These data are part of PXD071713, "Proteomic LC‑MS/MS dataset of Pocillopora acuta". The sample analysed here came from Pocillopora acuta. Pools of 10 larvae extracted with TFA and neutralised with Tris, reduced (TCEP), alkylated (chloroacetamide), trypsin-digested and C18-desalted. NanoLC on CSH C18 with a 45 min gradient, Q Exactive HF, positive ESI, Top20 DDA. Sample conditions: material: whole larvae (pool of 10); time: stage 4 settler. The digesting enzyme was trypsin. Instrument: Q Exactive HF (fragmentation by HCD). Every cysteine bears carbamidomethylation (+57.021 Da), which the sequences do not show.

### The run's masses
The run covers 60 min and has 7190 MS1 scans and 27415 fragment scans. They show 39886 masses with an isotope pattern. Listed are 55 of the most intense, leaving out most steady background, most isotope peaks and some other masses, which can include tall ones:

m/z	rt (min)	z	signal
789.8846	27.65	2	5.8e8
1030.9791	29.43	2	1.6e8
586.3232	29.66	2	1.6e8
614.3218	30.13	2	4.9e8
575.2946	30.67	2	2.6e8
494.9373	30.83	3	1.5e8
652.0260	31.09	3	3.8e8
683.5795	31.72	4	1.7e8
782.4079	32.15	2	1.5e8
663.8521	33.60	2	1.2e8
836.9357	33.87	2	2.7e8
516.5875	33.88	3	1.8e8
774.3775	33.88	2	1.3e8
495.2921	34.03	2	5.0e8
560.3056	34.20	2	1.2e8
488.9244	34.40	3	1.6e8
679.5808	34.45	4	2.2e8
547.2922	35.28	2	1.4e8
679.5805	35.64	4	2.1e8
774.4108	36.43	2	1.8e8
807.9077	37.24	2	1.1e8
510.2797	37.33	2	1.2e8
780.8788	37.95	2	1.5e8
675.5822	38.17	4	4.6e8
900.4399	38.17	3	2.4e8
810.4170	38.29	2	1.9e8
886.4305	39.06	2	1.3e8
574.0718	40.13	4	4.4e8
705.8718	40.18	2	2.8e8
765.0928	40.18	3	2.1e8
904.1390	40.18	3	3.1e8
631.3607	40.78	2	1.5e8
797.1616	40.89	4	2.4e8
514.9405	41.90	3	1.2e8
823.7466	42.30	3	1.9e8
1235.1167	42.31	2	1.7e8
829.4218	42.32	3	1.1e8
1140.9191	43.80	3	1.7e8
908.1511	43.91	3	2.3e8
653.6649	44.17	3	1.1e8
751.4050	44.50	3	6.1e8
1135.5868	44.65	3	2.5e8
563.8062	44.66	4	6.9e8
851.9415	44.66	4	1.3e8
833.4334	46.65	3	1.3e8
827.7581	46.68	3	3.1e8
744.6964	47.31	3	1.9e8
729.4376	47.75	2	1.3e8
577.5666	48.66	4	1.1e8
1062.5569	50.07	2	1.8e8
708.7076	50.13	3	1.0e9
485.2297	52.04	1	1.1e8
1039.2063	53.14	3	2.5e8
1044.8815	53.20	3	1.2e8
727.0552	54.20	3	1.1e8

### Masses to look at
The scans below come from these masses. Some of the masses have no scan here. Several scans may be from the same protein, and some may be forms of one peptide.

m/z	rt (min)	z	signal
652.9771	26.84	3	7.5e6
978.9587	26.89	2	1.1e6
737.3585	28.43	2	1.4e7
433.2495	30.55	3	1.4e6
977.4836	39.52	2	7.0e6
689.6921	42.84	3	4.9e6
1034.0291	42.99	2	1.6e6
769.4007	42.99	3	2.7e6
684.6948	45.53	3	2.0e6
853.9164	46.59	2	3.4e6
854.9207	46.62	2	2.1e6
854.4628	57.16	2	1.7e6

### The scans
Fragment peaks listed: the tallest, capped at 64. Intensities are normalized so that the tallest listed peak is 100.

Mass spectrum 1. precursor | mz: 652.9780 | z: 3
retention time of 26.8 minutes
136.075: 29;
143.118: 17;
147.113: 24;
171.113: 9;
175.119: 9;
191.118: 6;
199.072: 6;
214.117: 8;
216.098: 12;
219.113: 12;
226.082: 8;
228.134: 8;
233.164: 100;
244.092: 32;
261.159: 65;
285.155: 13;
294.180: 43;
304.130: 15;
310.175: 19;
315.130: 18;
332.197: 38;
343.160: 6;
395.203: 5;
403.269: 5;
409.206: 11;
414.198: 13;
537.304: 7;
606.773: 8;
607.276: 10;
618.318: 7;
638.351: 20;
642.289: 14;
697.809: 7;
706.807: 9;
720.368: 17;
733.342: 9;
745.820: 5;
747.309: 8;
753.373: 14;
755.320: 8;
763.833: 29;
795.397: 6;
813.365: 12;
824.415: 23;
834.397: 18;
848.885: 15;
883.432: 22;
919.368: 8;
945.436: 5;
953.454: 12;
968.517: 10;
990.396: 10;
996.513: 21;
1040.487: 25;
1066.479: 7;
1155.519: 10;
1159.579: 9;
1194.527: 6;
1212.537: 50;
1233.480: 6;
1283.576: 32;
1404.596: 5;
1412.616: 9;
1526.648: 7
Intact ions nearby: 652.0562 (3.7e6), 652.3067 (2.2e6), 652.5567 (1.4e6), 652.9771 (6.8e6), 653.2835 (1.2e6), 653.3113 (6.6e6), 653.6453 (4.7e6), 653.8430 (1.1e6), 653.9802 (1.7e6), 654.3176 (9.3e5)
Annotated peaks:
| m/z | ion |
|---|---|
| 143.118 | internal AV-CO |
| 147.113 | y1 |
| 171.113 | internal AV |
| 191.118 | internal FA-CO |
| 214.117 | internal VN |
| 216.098 | internal NE-CO |
| 219.113 | internal FA |
| 226.082 | internal NE-H2O |
| 233.164 | a2 |
| 244.092 | internal NE |
| 261.159 | b2 |
| 285.155 | internal AVN |
| 294.180 | y2 |
| 315.130 | internal NEA |
| 332.197 | b3 |
| 343.160 | internal VNE |
| 409.206 | y3 |
| 414.198 | internal AVNE |
| 537.304 | y4 |
| 606.773 | y11 2+ |
| 607.276 | y11 2+ iso1 |
| 638.351 | y5 |
| 642.289 | y12 2+ |
| 697.809 | y13-H2O 2+ |
| 706.807 | y13 2+ |
| 753.373 | y6 |
| 755.320 | y14-NH3 2+ |
| 763.833 | y14 2+ |
| 813.365 | y15 2+ |
| 824.415 | y7 |
| 848.885 | y16 2+ |
| 953.454 | y8 |
| 1040.487 | y9 |
| 1155.519 | y10 |
| 1194.527 | y11-H2O |
| 1212.537 | y11 |
| 1283.576 | y12 |
| 1412.616 | y13 |
| 1526.648 | y14 |
Sequence: LFAVNEAGDSEADTKDFK
Conf.: firm
From: Uncharacterized protein (PMEA_00008413, A0AAU9WNB8, Pocillopora meandrina)
Probably mixed in: RESYAIYIYK (2+), giving y2 310.175, b6 720.368, b7 883.432, b8 996.513, b9 1159.579

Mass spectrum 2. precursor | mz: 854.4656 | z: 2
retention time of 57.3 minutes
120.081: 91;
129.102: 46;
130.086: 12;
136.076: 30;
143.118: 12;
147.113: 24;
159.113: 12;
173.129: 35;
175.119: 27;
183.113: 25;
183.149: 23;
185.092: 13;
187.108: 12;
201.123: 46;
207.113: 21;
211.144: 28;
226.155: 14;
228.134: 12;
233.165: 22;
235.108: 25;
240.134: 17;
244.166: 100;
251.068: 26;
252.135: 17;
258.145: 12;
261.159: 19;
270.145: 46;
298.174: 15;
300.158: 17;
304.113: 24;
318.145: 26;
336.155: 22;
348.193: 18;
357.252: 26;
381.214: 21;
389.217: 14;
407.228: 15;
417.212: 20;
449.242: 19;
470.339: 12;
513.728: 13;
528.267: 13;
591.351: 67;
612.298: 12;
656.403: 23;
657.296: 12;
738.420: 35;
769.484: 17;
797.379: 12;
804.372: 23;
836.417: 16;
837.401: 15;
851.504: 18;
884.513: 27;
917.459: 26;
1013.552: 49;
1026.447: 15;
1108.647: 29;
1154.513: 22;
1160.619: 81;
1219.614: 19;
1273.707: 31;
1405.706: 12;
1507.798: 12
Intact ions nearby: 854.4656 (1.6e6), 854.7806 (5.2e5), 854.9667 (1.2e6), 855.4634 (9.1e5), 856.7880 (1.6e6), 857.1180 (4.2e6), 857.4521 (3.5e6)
Annotated peaks:
| m/z | ion |
|---|---|
| 120.081 | Imm-F |
| 129.102 | y1-H2O |
| 130.086 | y1-NH3 |
| 147.113 | y1 |
| 173.129 | a2 |
| 183.113 | b2-H2O |
| 183.149 | internal LP-CO |
| 201.123 | b2 |
| 207.113 | internal SF-CO |
| 211.144 | internal LP |
| 226.155 | y2-H2O |
| 233.165 | internal FL-CO |
| 235.108 | internal SF |
| 244.166 | y2 |
| 261.159 | internal FL |
| 270.145 | b3-H2O |
| 300.158 | internal LGE |
| 318.145 | internal TSF-H2O |
| 336.155 | internal TSF |
| 348.193 | internal SFL |
| 357.252 | y3 |
| 417.212 | b4-H2O |
| 449.242 | internal TSFL |
| 470.339 | y4 |
| 656.403 | y6 |
| 769.484 | y7 |
| 884.513 | y8 |
| 1013.552 | y9 |
| 1160.619 | y10 |
| 1273.707 | y11 |
| 1507.798 | y13 |
Sequence: VTSFLFEDLGELLPK
Conf.: firm
From: G-protein coupled receptors family 2 profile 2 domain-containing protein (pdam_00004907, A0A3M6TLY8, Pocillopora damicornis)

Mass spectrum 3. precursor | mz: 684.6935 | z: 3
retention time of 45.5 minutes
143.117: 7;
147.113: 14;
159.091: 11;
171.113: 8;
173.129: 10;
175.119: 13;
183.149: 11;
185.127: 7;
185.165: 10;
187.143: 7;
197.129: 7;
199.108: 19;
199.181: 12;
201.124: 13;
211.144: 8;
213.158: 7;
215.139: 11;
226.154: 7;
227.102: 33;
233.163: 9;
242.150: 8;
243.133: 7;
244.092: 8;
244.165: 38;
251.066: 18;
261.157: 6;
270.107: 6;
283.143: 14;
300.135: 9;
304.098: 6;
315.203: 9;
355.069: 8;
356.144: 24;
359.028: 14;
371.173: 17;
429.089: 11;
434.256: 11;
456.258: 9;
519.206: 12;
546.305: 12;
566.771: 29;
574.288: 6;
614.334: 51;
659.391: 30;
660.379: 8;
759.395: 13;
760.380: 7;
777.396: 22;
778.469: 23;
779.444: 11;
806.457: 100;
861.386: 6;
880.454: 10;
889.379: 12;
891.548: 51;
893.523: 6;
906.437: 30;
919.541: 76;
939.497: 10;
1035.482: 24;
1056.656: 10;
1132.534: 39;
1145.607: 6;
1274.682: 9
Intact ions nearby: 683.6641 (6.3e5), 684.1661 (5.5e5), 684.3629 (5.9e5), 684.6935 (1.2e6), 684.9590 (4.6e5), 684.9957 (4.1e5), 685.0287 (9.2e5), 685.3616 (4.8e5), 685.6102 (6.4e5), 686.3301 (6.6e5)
Annotated peaks:
| m/z | ion |
|---|---|
| 147.113 | y1 |
| 183.149 | internal LP-CO |
| 199.108 | internal PE-CO |
| 211.144 | internal LP |
| 215.139 | internal LE-CO |
| 226.154 | y2-H2O |
| 227.102 | internal PE |
| 243.133 | internal LE |
| 244.165 | y2 |
| 300.135 | internal PMA |
| 315.203 | y3 |
| 356.144 | internal PEE |
| 371.173 | internal PMAA |
| 519.206 | internal PEEY |
| 546.305 | b4 |
| 566.771 | y10 2+ |
| 614.334 | y6 |
| 659.391 | b5 |
| 759.395 | b12-NH3 2+ |
| 777.396 | y7 |
| 806.457 | b6 |
| 891.548 | a7 |
| 906.437 | y8 |
| 919.541 | b7 |
| 1035.482 | y9 |
| 1132.534 | y10 |
| 1274.682 | b10 |
Sequence: FRLELFLPEEYPMAAPK selected as M+1
Conf.: firm
From: UBC core domain-containing protein (pdam_00010941, A0A3M6UGY3, Pocillopora damicornis)

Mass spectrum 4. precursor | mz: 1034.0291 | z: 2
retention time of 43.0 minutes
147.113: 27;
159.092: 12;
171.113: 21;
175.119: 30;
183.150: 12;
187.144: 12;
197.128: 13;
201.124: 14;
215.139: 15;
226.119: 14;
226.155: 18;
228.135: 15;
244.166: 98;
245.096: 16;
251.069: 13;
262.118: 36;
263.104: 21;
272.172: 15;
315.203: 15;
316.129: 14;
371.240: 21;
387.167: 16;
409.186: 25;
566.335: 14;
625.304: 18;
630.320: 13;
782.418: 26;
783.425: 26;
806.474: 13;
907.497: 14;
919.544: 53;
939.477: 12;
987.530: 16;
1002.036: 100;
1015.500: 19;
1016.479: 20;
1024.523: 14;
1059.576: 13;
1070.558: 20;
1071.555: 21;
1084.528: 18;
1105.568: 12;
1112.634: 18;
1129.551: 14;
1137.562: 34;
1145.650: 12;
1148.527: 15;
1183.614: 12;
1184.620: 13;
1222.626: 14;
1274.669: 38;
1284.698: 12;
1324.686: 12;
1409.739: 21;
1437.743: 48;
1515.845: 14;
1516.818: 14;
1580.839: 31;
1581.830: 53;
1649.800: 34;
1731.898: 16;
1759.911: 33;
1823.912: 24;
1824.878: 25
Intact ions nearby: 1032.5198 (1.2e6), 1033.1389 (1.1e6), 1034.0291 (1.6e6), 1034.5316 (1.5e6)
Annotated peaks:
| m/z | ion |
|---|---|
| 147.113 | y1 |
| 226.155 | y2-H2O |
| 244.166 | y2 |
| 315.203 | y3 |
| 387.167 | internal PM[+15.9949]AA |
| 630.320 | y6 |
| 919.544 | b7 |
| 1002.036 | precursor-CH4SO 2+ |
| 1084.528 | y10-CH4SO |
| 1145.650 | b9 |
| 1148.527 | y10 |
| 1274.669 | b10 |
| 1409.739 | a11 |
| 1437.743 | b11 |
| 1759.911 | b15-CH4SO |
| 1823.912 | b15 |
Sequence: FRLELFLPEEYPM[+15.9949]AAPK
Conf.: good
From: UBC core domain-containing protein (pdam_00010941, A0A3M6UGY3, Pocillopora damicornis)

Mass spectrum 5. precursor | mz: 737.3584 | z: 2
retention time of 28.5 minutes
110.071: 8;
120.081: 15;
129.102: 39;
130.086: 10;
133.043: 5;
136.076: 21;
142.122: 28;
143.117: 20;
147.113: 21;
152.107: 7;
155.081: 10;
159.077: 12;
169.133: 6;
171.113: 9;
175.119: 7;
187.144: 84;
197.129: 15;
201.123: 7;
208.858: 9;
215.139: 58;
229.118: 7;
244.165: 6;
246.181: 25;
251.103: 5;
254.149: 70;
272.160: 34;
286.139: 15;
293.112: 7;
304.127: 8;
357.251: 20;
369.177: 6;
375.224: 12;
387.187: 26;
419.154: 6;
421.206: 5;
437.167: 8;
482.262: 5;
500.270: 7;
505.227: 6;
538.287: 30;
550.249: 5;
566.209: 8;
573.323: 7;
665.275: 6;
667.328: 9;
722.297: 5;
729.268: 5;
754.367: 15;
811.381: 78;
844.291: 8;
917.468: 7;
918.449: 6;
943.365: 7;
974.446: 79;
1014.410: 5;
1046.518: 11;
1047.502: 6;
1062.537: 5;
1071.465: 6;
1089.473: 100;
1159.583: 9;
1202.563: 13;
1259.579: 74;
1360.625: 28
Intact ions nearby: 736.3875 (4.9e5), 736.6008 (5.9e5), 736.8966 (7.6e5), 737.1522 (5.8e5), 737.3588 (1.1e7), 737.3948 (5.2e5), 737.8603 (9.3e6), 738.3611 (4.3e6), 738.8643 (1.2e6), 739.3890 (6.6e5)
Annotated peaks:
| m/z | ion |
|---|---|
| 129.102 | y1-H2O |
| 130.086 | y1-NH3 |
| 136.076 | Imm-Y |
| 143.117 | internal GL-CO |
| 147.113 | y1 |
| 159.077 | internal TG |
| 171.113 | internal GL |
| 187.144 | a2 |
| 197.129 | b2-H2O |
| 201.123 | internal LD-CO |
| 215.139 | b2 |
| 229.118 | internal LD |
| 244.165 | a3 |
| 246.181 | y2 |
| 254.149 | b3-H2O |
| 272.160 | b3 |
| 286.139 | internal GLD |
| 293.112 | internal EY |
| 375.224 | y3 |
| 387.187 | internal TGLD |
| 437.167 | internal YGSE |
| 482.262 | b5-H2O |
| 500.270 | b5 |
| 538.287 | y4 |
| 667.328 | y5 |
| 754.367 | y6 |
| 811.381 | y7 |
| 974.446 | y8 |
| 1071.465 | y9-H2O |
| 1089.473 | y9 |
| 1202.563 | y10 |
| 1259.579 | y11 |
| 1360.625 | y12 |
Sequence: ITGLDYGSEYEVK
Conf.: firm
From: Uncharacterized protein (PMEA_00008413, A0AAU9WNB8, Pocillopora meandrina)

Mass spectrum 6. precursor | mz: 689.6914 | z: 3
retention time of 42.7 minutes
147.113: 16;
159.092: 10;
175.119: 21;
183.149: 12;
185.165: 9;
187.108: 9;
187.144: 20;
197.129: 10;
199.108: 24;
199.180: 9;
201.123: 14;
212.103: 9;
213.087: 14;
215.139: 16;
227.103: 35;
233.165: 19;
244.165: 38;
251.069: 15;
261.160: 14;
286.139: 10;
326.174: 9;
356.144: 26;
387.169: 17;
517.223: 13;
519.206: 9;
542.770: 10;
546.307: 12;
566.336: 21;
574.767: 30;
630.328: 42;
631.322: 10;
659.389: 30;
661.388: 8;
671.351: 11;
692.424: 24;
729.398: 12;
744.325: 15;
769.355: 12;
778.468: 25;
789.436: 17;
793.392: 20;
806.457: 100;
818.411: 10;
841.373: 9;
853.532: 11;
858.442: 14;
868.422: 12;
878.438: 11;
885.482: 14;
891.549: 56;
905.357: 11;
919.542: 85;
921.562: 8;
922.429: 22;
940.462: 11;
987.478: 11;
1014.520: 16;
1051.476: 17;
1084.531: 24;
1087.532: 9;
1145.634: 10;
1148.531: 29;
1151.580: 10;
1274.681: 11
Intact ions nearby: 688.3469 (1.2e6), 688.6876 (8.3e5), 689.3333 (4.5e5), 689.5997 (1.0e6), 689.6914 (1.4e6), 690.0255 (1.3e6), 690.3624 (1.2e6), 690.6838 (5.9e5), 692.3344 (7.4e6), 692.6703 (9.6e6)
The same neutral mass as scan 4, in a different charge state and at about the same time. Recurring here: scan 4's b7, b9, b10, y1, y2, y6 and y10.
Annotated peaks:
| m/z | ion |
|---|---|
| 147.113 | y1 |
| 199.108 | internal PE-CO |
| 227.103 | internal PE |
| 233.165 | internal LF-CO |
| 244.165 | y2 |
| 261.160 | internal LF |
| 356.144 | internal PEE |
| 387.169 | internal PM[+15.9949]AA |
| 519.206 | internal PEEY |
| 542.770 | y10-CH4SO 2+ |
| 546.307 | b4 |
| 574.767 | y10 2+ |
| 630.328 | y6 |
| 659.389 | b5 |
| 729.398 | y7-CH4SO |
| 789.436 | b6-NH3 |
| 793.392 | y7 |
| 806.457 | b6 |
| 858.442 | y8-CH4SO |
| 868.422 | b14-NH3 2+ |
| 891.549 | a7 |
| 919.542 | b7 |
| 922.429 | y8 |
| 987.478 | y9-CH4SO |
| 1051.476 | y9 |
| 1084.531 | y10-CH4SO |
| 1145.634 | b9 |
| 1148.531 | y10 |
| 1274.681 | b10 |
Sequence: FRLELFLPEEYPM[+15.9949]AAPK
Conf.: firm
From: UBC core domain-containing protein (pdam_00010941, A0A3M6UGY3, Pocillopora damicornis)

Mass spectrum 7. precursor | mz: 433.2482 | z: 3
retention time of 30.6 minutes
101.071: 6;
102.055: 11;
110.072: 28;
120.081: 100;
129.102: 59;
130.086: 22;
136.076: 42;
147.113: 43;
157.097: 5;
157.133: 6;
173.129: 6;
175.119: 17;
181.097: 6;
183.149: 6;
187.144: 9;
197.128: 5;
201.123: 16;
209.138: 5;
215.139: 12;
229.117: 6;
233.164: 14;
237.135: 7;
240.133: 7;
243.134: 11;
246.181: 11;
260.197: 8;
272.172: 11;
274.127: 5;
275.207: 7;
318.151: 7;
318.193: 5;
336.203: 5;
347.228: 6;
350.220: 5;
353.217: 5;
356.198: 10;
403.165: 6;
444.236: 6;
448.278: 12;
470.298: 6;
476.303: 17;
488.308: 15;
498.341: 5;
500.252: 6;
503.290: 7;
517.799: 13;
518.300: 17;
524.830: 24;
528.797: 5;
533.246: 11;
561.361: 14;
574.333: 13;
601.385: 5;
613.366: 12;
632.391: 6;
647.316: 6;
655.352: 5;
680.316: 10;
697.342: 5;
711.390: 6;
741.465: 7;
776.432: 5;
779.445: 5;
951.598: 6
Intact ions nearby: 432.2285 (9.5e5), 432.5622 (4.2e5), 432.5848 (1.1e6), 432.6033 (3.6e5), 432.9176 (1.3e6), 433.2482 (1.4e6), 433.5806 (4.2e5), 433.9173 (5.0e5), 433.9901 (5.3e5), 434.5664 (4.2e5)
Annotated peaks:
| m/z | ion |
|---|---|
| 101.071 | a1 |
| 102.055 | Imm-E |
| 110.072 | Imm-H |
| 120.081 | Imm-F |
| 129.102 | y1-H2O |
| 130.086 | y1-NH3 |
| 147.113 | y1 |
| 246.181 | y2 |
| 470.298 | y4-H2O |
| 488.308 | y4 |
| 503.290 | internal FIEL |
| 528.797 | y9 2+ |
| 533.246 | b5-NH3 |
| 680.316 | b6-NH3 |
| 697.342 | b6 |
Sequence: QIHGNFIELVK
Conf.: firm
From: Peptidase S49 domain-containing protein (pdam_00024409, A0A3M6UA32, Pocillopora damicornis)

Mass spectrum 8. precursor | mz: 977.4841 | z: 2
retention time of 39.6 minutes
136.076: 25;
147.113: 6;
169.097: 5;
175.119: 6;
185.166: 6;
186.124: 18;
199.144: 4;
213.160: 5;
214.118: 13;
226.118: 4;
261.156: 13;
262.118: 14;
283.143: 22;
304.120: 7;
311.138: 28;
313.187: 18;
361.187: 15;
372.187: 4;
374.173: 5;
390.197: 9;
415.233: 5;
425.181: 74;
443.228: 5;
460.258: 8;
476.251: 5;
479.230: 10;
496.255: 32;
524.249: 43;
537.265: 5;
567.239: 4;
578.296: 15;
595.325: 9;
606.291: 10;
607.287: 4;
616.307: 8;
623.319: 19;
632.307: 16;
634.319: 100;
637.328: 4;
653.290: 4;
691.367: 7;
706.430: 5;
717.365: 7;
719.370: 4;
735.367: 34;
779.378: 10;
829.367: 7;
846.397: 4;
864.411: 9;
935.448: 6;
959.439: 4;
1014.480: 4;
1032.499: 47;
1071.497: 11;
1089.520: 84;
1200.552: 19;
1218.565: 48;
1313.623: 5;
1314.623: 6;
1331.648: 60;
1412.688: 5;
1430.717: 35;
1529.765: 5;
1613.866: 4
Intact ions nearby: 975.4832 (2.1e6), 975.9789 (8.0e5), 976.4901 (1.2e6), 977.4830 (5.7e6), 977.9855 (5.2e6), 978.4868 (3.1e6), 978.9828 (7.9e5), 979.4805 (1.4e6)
Annotated peaks:
| m/z | ion |
|---|---|
| 136.076 | Imm-Y |
| 147.113 | y1 |
| 169.097 | internal PA |
| 185.166 | internal VI-CO |
| 186.124 | y2-H2O |
| 199.144 | internal VV |
| 213.160 | internal VI |
| 214.118 | internal NV |
| 226.118 | internal GPA |
| 261.156 | y3 |
| 262.118 | internal FN |
| 283.143 | a2 |
| 311.138 | b2 |
| 313.187 | internal NVV |
| 361.187 | internal FNV |
| 372.187 | y4-H2O |
| 374.173 | internal PFE |
| 390.197 | y4 |
| 425.181 | b3 |
| 460.258 | internal FNVV |
| 496.255 | a4 |
| 524.249 | b4 |
| 537.265 | y5 |
| 595.325 | a5 |
| 606.291 | b5-NH3 |
| 616.307 | y6-H2O |
| 623.319 | b5 |
| 634.319 | y6 |
| 719.370 | b6-NH3 |
| 735.367 | y7 |
| 846.397 | y8-H2O |
| 864.411 | y8 |
| 935.448 | y9 |
| 1014.480 | y10-H2O |
| 1032.499 | y10 |
| 1089.520 | y11 |
| 1200.552 | y12-H2O |
| 1218.565 | y12 |
| 1314.623 | y13-NH3 |
| 1331.648 | y13 |
| 1430.717 | y14 |
Sequence: YFNVVIEGPAETPFEGGK
Conf.: firm
From: UBC core domain-containing protein (pdam_00010941, A0A3M6UGY3, Pocillopora damicornis)

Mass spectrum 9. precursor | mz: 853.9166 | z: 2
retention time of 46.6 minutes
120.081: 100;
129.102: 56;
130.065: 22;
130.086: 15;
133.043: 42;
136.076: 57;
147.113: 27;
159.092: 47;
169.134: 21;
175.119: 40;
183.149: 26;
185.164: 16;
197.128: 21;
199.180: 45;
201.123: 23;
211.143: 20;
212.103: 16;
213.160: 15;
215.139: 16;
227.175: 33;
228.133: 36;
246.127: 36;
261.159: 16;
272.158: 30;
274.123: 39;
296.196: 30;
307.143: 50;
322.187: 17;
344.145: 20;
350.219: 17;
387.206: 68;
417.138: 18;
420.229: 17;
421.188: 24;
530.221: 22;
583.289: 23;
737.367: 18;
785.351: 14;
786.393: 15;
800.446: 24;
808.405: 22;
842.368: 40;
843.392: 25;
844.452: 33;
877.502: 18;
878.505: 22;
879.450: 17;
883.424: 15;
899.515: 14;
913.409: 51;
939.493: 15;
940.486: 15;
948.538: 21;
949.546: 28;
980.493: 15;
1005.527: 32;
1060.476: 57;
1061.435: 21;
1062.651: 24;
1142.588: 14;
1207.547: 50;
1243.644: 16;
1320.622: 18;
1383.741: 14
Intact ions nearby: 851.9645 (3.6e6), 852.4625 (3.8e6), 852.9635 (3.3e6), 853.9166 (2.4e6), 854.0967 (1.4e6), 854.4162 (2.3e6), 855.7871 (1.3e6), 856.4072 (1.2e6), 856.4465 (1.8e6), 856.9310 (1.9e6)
Annotated peaks:
| m/z | ion |
|---|---|
| 120.081 | Imm-F |
| 129.102 | y1-H2O |
| 130.086 | y1-NH3 |
| 133.043 | Imm-C(cam) |
| 136.076 | Imm-Y |
| 147.113 | y1 |
| 199.180 | a2 |
| 227.175 | b2 |
| 307.143 | y2 |
| 387.206 | b3 |
| 420.229 | y3 |
| 421.188 | internal CLF |
| 583.289 | y4 |
| 785.351 | y6 |
| 842.368 | y7 |
| 913.409 | y8 |
| 1060.476 | y9 |
| 1207.547 | y10 |
| 1320.622 | y11 |
Sequence: LLCLFFAGSDYICK
Conf.: firm
From: Secreted protein (PMEA_00013613, A0AAU9WY24, Pocillopora meandrina)

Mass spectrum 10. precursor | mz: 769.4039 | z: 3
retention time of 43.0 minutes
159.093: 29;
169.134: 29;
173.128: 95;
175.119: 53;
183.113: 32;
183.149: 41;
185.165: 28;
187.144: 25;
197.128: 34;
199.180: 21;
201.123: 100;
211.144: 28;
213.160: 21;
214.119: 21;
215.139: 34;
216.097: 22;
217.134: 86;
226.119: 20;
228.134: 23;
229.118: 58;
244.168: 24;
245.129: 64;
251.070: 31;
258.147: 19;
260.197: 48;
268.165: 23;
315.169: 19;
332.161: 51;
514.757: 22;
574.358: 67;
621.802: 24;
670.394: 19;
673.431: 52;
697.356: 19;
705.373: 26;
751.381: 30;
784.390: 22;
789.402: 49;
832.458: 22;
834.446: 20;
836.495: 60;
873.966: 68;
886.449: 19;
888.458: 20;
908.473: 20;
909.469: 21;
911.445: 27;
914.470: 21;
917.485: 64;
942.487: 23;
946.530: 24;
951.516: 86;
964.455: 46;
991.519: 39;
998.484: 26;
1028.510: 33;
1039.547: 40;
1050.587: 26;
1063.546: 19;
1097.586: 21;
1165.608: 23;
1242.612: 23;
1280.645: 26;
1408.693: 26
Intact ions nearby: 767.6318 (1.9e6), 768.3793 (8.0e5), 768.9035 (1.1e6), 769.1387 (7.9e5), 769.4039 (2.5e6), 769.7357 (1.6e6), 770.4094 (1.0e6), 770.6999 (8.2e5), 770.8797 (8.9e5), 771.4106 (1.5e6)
Annotated peaks:
| m/z | ion |
|---|---|
| 201.123 | a2 |
| 229.118 | b2 |
| 260.197 | y2 |
| 315.169 | internal VTN |
| 332.161 | internal PFS |
| 574.358 | y5 |
| 670.394 | internal PFSPLK |
| 673.431 | y6 |
| 697.356 | internal PLKQDD |
| 836.495 | y7 |
| 873.966 | y15 2+ |
| 908.473 | y16-H2O 2+ |
| 917.485 | y16 2+ |
| 951.516 | y8 |
| 1039.547 | y18 2+ |
| 1050.587 | y9 |
| 1165.608 | y10 |
| 1280.645 | y11 |
| 1408.693 | y12 |
Sequence: LDPFSPLKQDDVDYVTNVLK
Conf.: firm
From: Peptidase S49 domain-containing protein (pdam_00024409, A0A3M6UA32, Pocillopora damicornis)

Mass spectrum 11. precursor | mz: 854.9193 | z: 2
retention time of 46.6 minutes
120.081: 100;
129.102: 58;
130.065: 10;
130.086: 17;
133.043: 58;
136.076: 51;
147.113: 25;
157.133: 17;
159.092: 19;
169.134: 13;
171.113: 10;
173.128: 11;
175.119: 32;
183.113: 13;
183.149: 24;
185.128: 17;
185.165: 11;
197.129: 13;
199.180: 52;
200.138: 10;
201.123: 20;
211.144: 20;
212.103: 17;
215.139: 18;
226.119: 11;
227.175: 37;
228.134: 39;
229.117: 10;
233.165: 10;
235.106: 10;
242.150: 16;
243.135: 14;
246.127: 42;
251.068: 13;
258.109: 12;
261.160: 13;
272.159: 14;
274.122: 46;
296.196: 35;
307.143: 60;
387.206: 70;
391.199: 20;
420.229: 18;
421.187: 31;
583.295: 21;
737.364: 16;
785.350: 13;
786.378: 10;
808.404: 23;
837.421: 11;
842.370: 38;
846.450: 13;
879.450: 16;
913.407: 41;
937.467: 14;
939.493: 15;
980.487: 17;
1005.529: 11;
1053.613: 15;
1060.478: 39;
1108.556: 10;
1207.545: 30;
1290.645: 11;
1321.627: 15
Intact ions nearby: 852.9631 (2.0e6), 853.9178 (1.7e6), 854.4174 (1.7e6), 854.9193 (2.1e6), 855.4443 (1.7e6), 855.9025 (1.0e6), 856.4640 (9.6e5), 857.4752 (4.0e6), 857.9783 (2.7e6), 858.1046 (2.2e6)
Annotated peaks:
| m/z | ion |
|---|---|
| 120.081 | Imm-F |
| 129.102 | y1-H2O |
| 130.086 | y1-NH3 |
| 133.043 | Imm-C(cam) |
| 136.076 | Imm-Y |
| 147.113 | y1 |
| 199.180 | a2 |
| 227.175 | b2 |
| 307.143 | y2 |
| 387.206 | b3 |
| 420.229 | y3 |
| 421.187 | internal CLF |
| 583.295 | y4 |
| 785.350 | y6 |
| 842.370 | y7 |
| 913.407 | y8 |
| 1060.478 | y9 |
| 1207.545 | y10 |
Sequence: LLCLFFAGSDYICK selected as M+2
Conf.: firm
From: Secreted protein (PMEA_00013613, A0AAU9WY24, Pocillopora meandrina)

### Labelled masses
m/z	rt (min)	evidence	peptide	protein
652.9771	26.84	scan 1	LFAVNEAGDSEADTKDFK	Uncharacterized protein (A0AAU9WNB8)
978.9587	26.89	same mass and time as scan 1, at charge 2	LFAVNEAGDSEADTKDFK	Uncharacterized protein (A0AAU9WNB8)
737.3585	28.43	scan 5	ITGLDYGSEYEVK	Uncharacterized protein (A0AAU9WNB8)
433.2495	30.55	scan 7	QIHGNFIELVK	Peptidase S49 domain-containing protein (A0A3M6UA32)
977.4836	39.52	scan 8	YFNVVIEGPAETPFEGGK	UBC core domain-containing protein (A0A3M6UGY3)
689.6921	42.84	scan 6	FRLELFLPEEYPM[+15.9949]AAPK	UBC core domain-containing protein (A0A3M6UGY3)
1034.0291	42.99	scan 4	FRLELFLPEEYPM[+15.9949]AAPK	UBC core domain-containing protein (A0A3M6UGY3)
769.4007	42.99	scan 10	LDPFSPLKQDDVDYVTNVLK	Peptidase S49 domain-containing protein (A0A3M6UA32)
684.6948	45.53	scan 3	FRLELFLPEEYPMAAPK selected as M+1	UBC core domain-containing protein (A0A3M6UGY3)
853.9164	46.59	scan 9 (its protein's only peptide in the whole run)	LLCLFFAGSDYICK	Secreted protein (A0AAU9WY24) (rests on one peptide)
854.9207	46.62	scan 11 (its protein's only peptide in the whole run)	LLCLFFAGSDYICK selected as M+2	Secreted protein (A0AAU9WY24) (rests on one peptide)
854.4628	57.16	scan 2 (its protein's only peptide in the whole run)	VTSFLFEDLGELLPK	G-protein coupled receptors family 2 profile 2 domain-containing protein (A0A3M6TLY8) (rests on one peptide)

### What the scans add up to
- Scans 1 and 5: 2 peptides of Uncharacterized protein (PMEA_00008413, A0AAU9WNB8, Pocillopora meandrina). These scans cover residues 664-694 of its 823 residues.
- Scans 3, 4, 6 and 8: 2 peptides of UBC core domain-containing protein (pdam_00010941, A0A3M6UGY3, Pocillopora damicornis). These scans cover residues 35-69 of its 152 residues.
- Scans 7 and 10: 2 peptides of Peptidase S49 domain-containing protein (pdam_00024409, A0A3M6UA32, Pocillopora damicornis). These scans cover residues 15-45 of its 136 residues.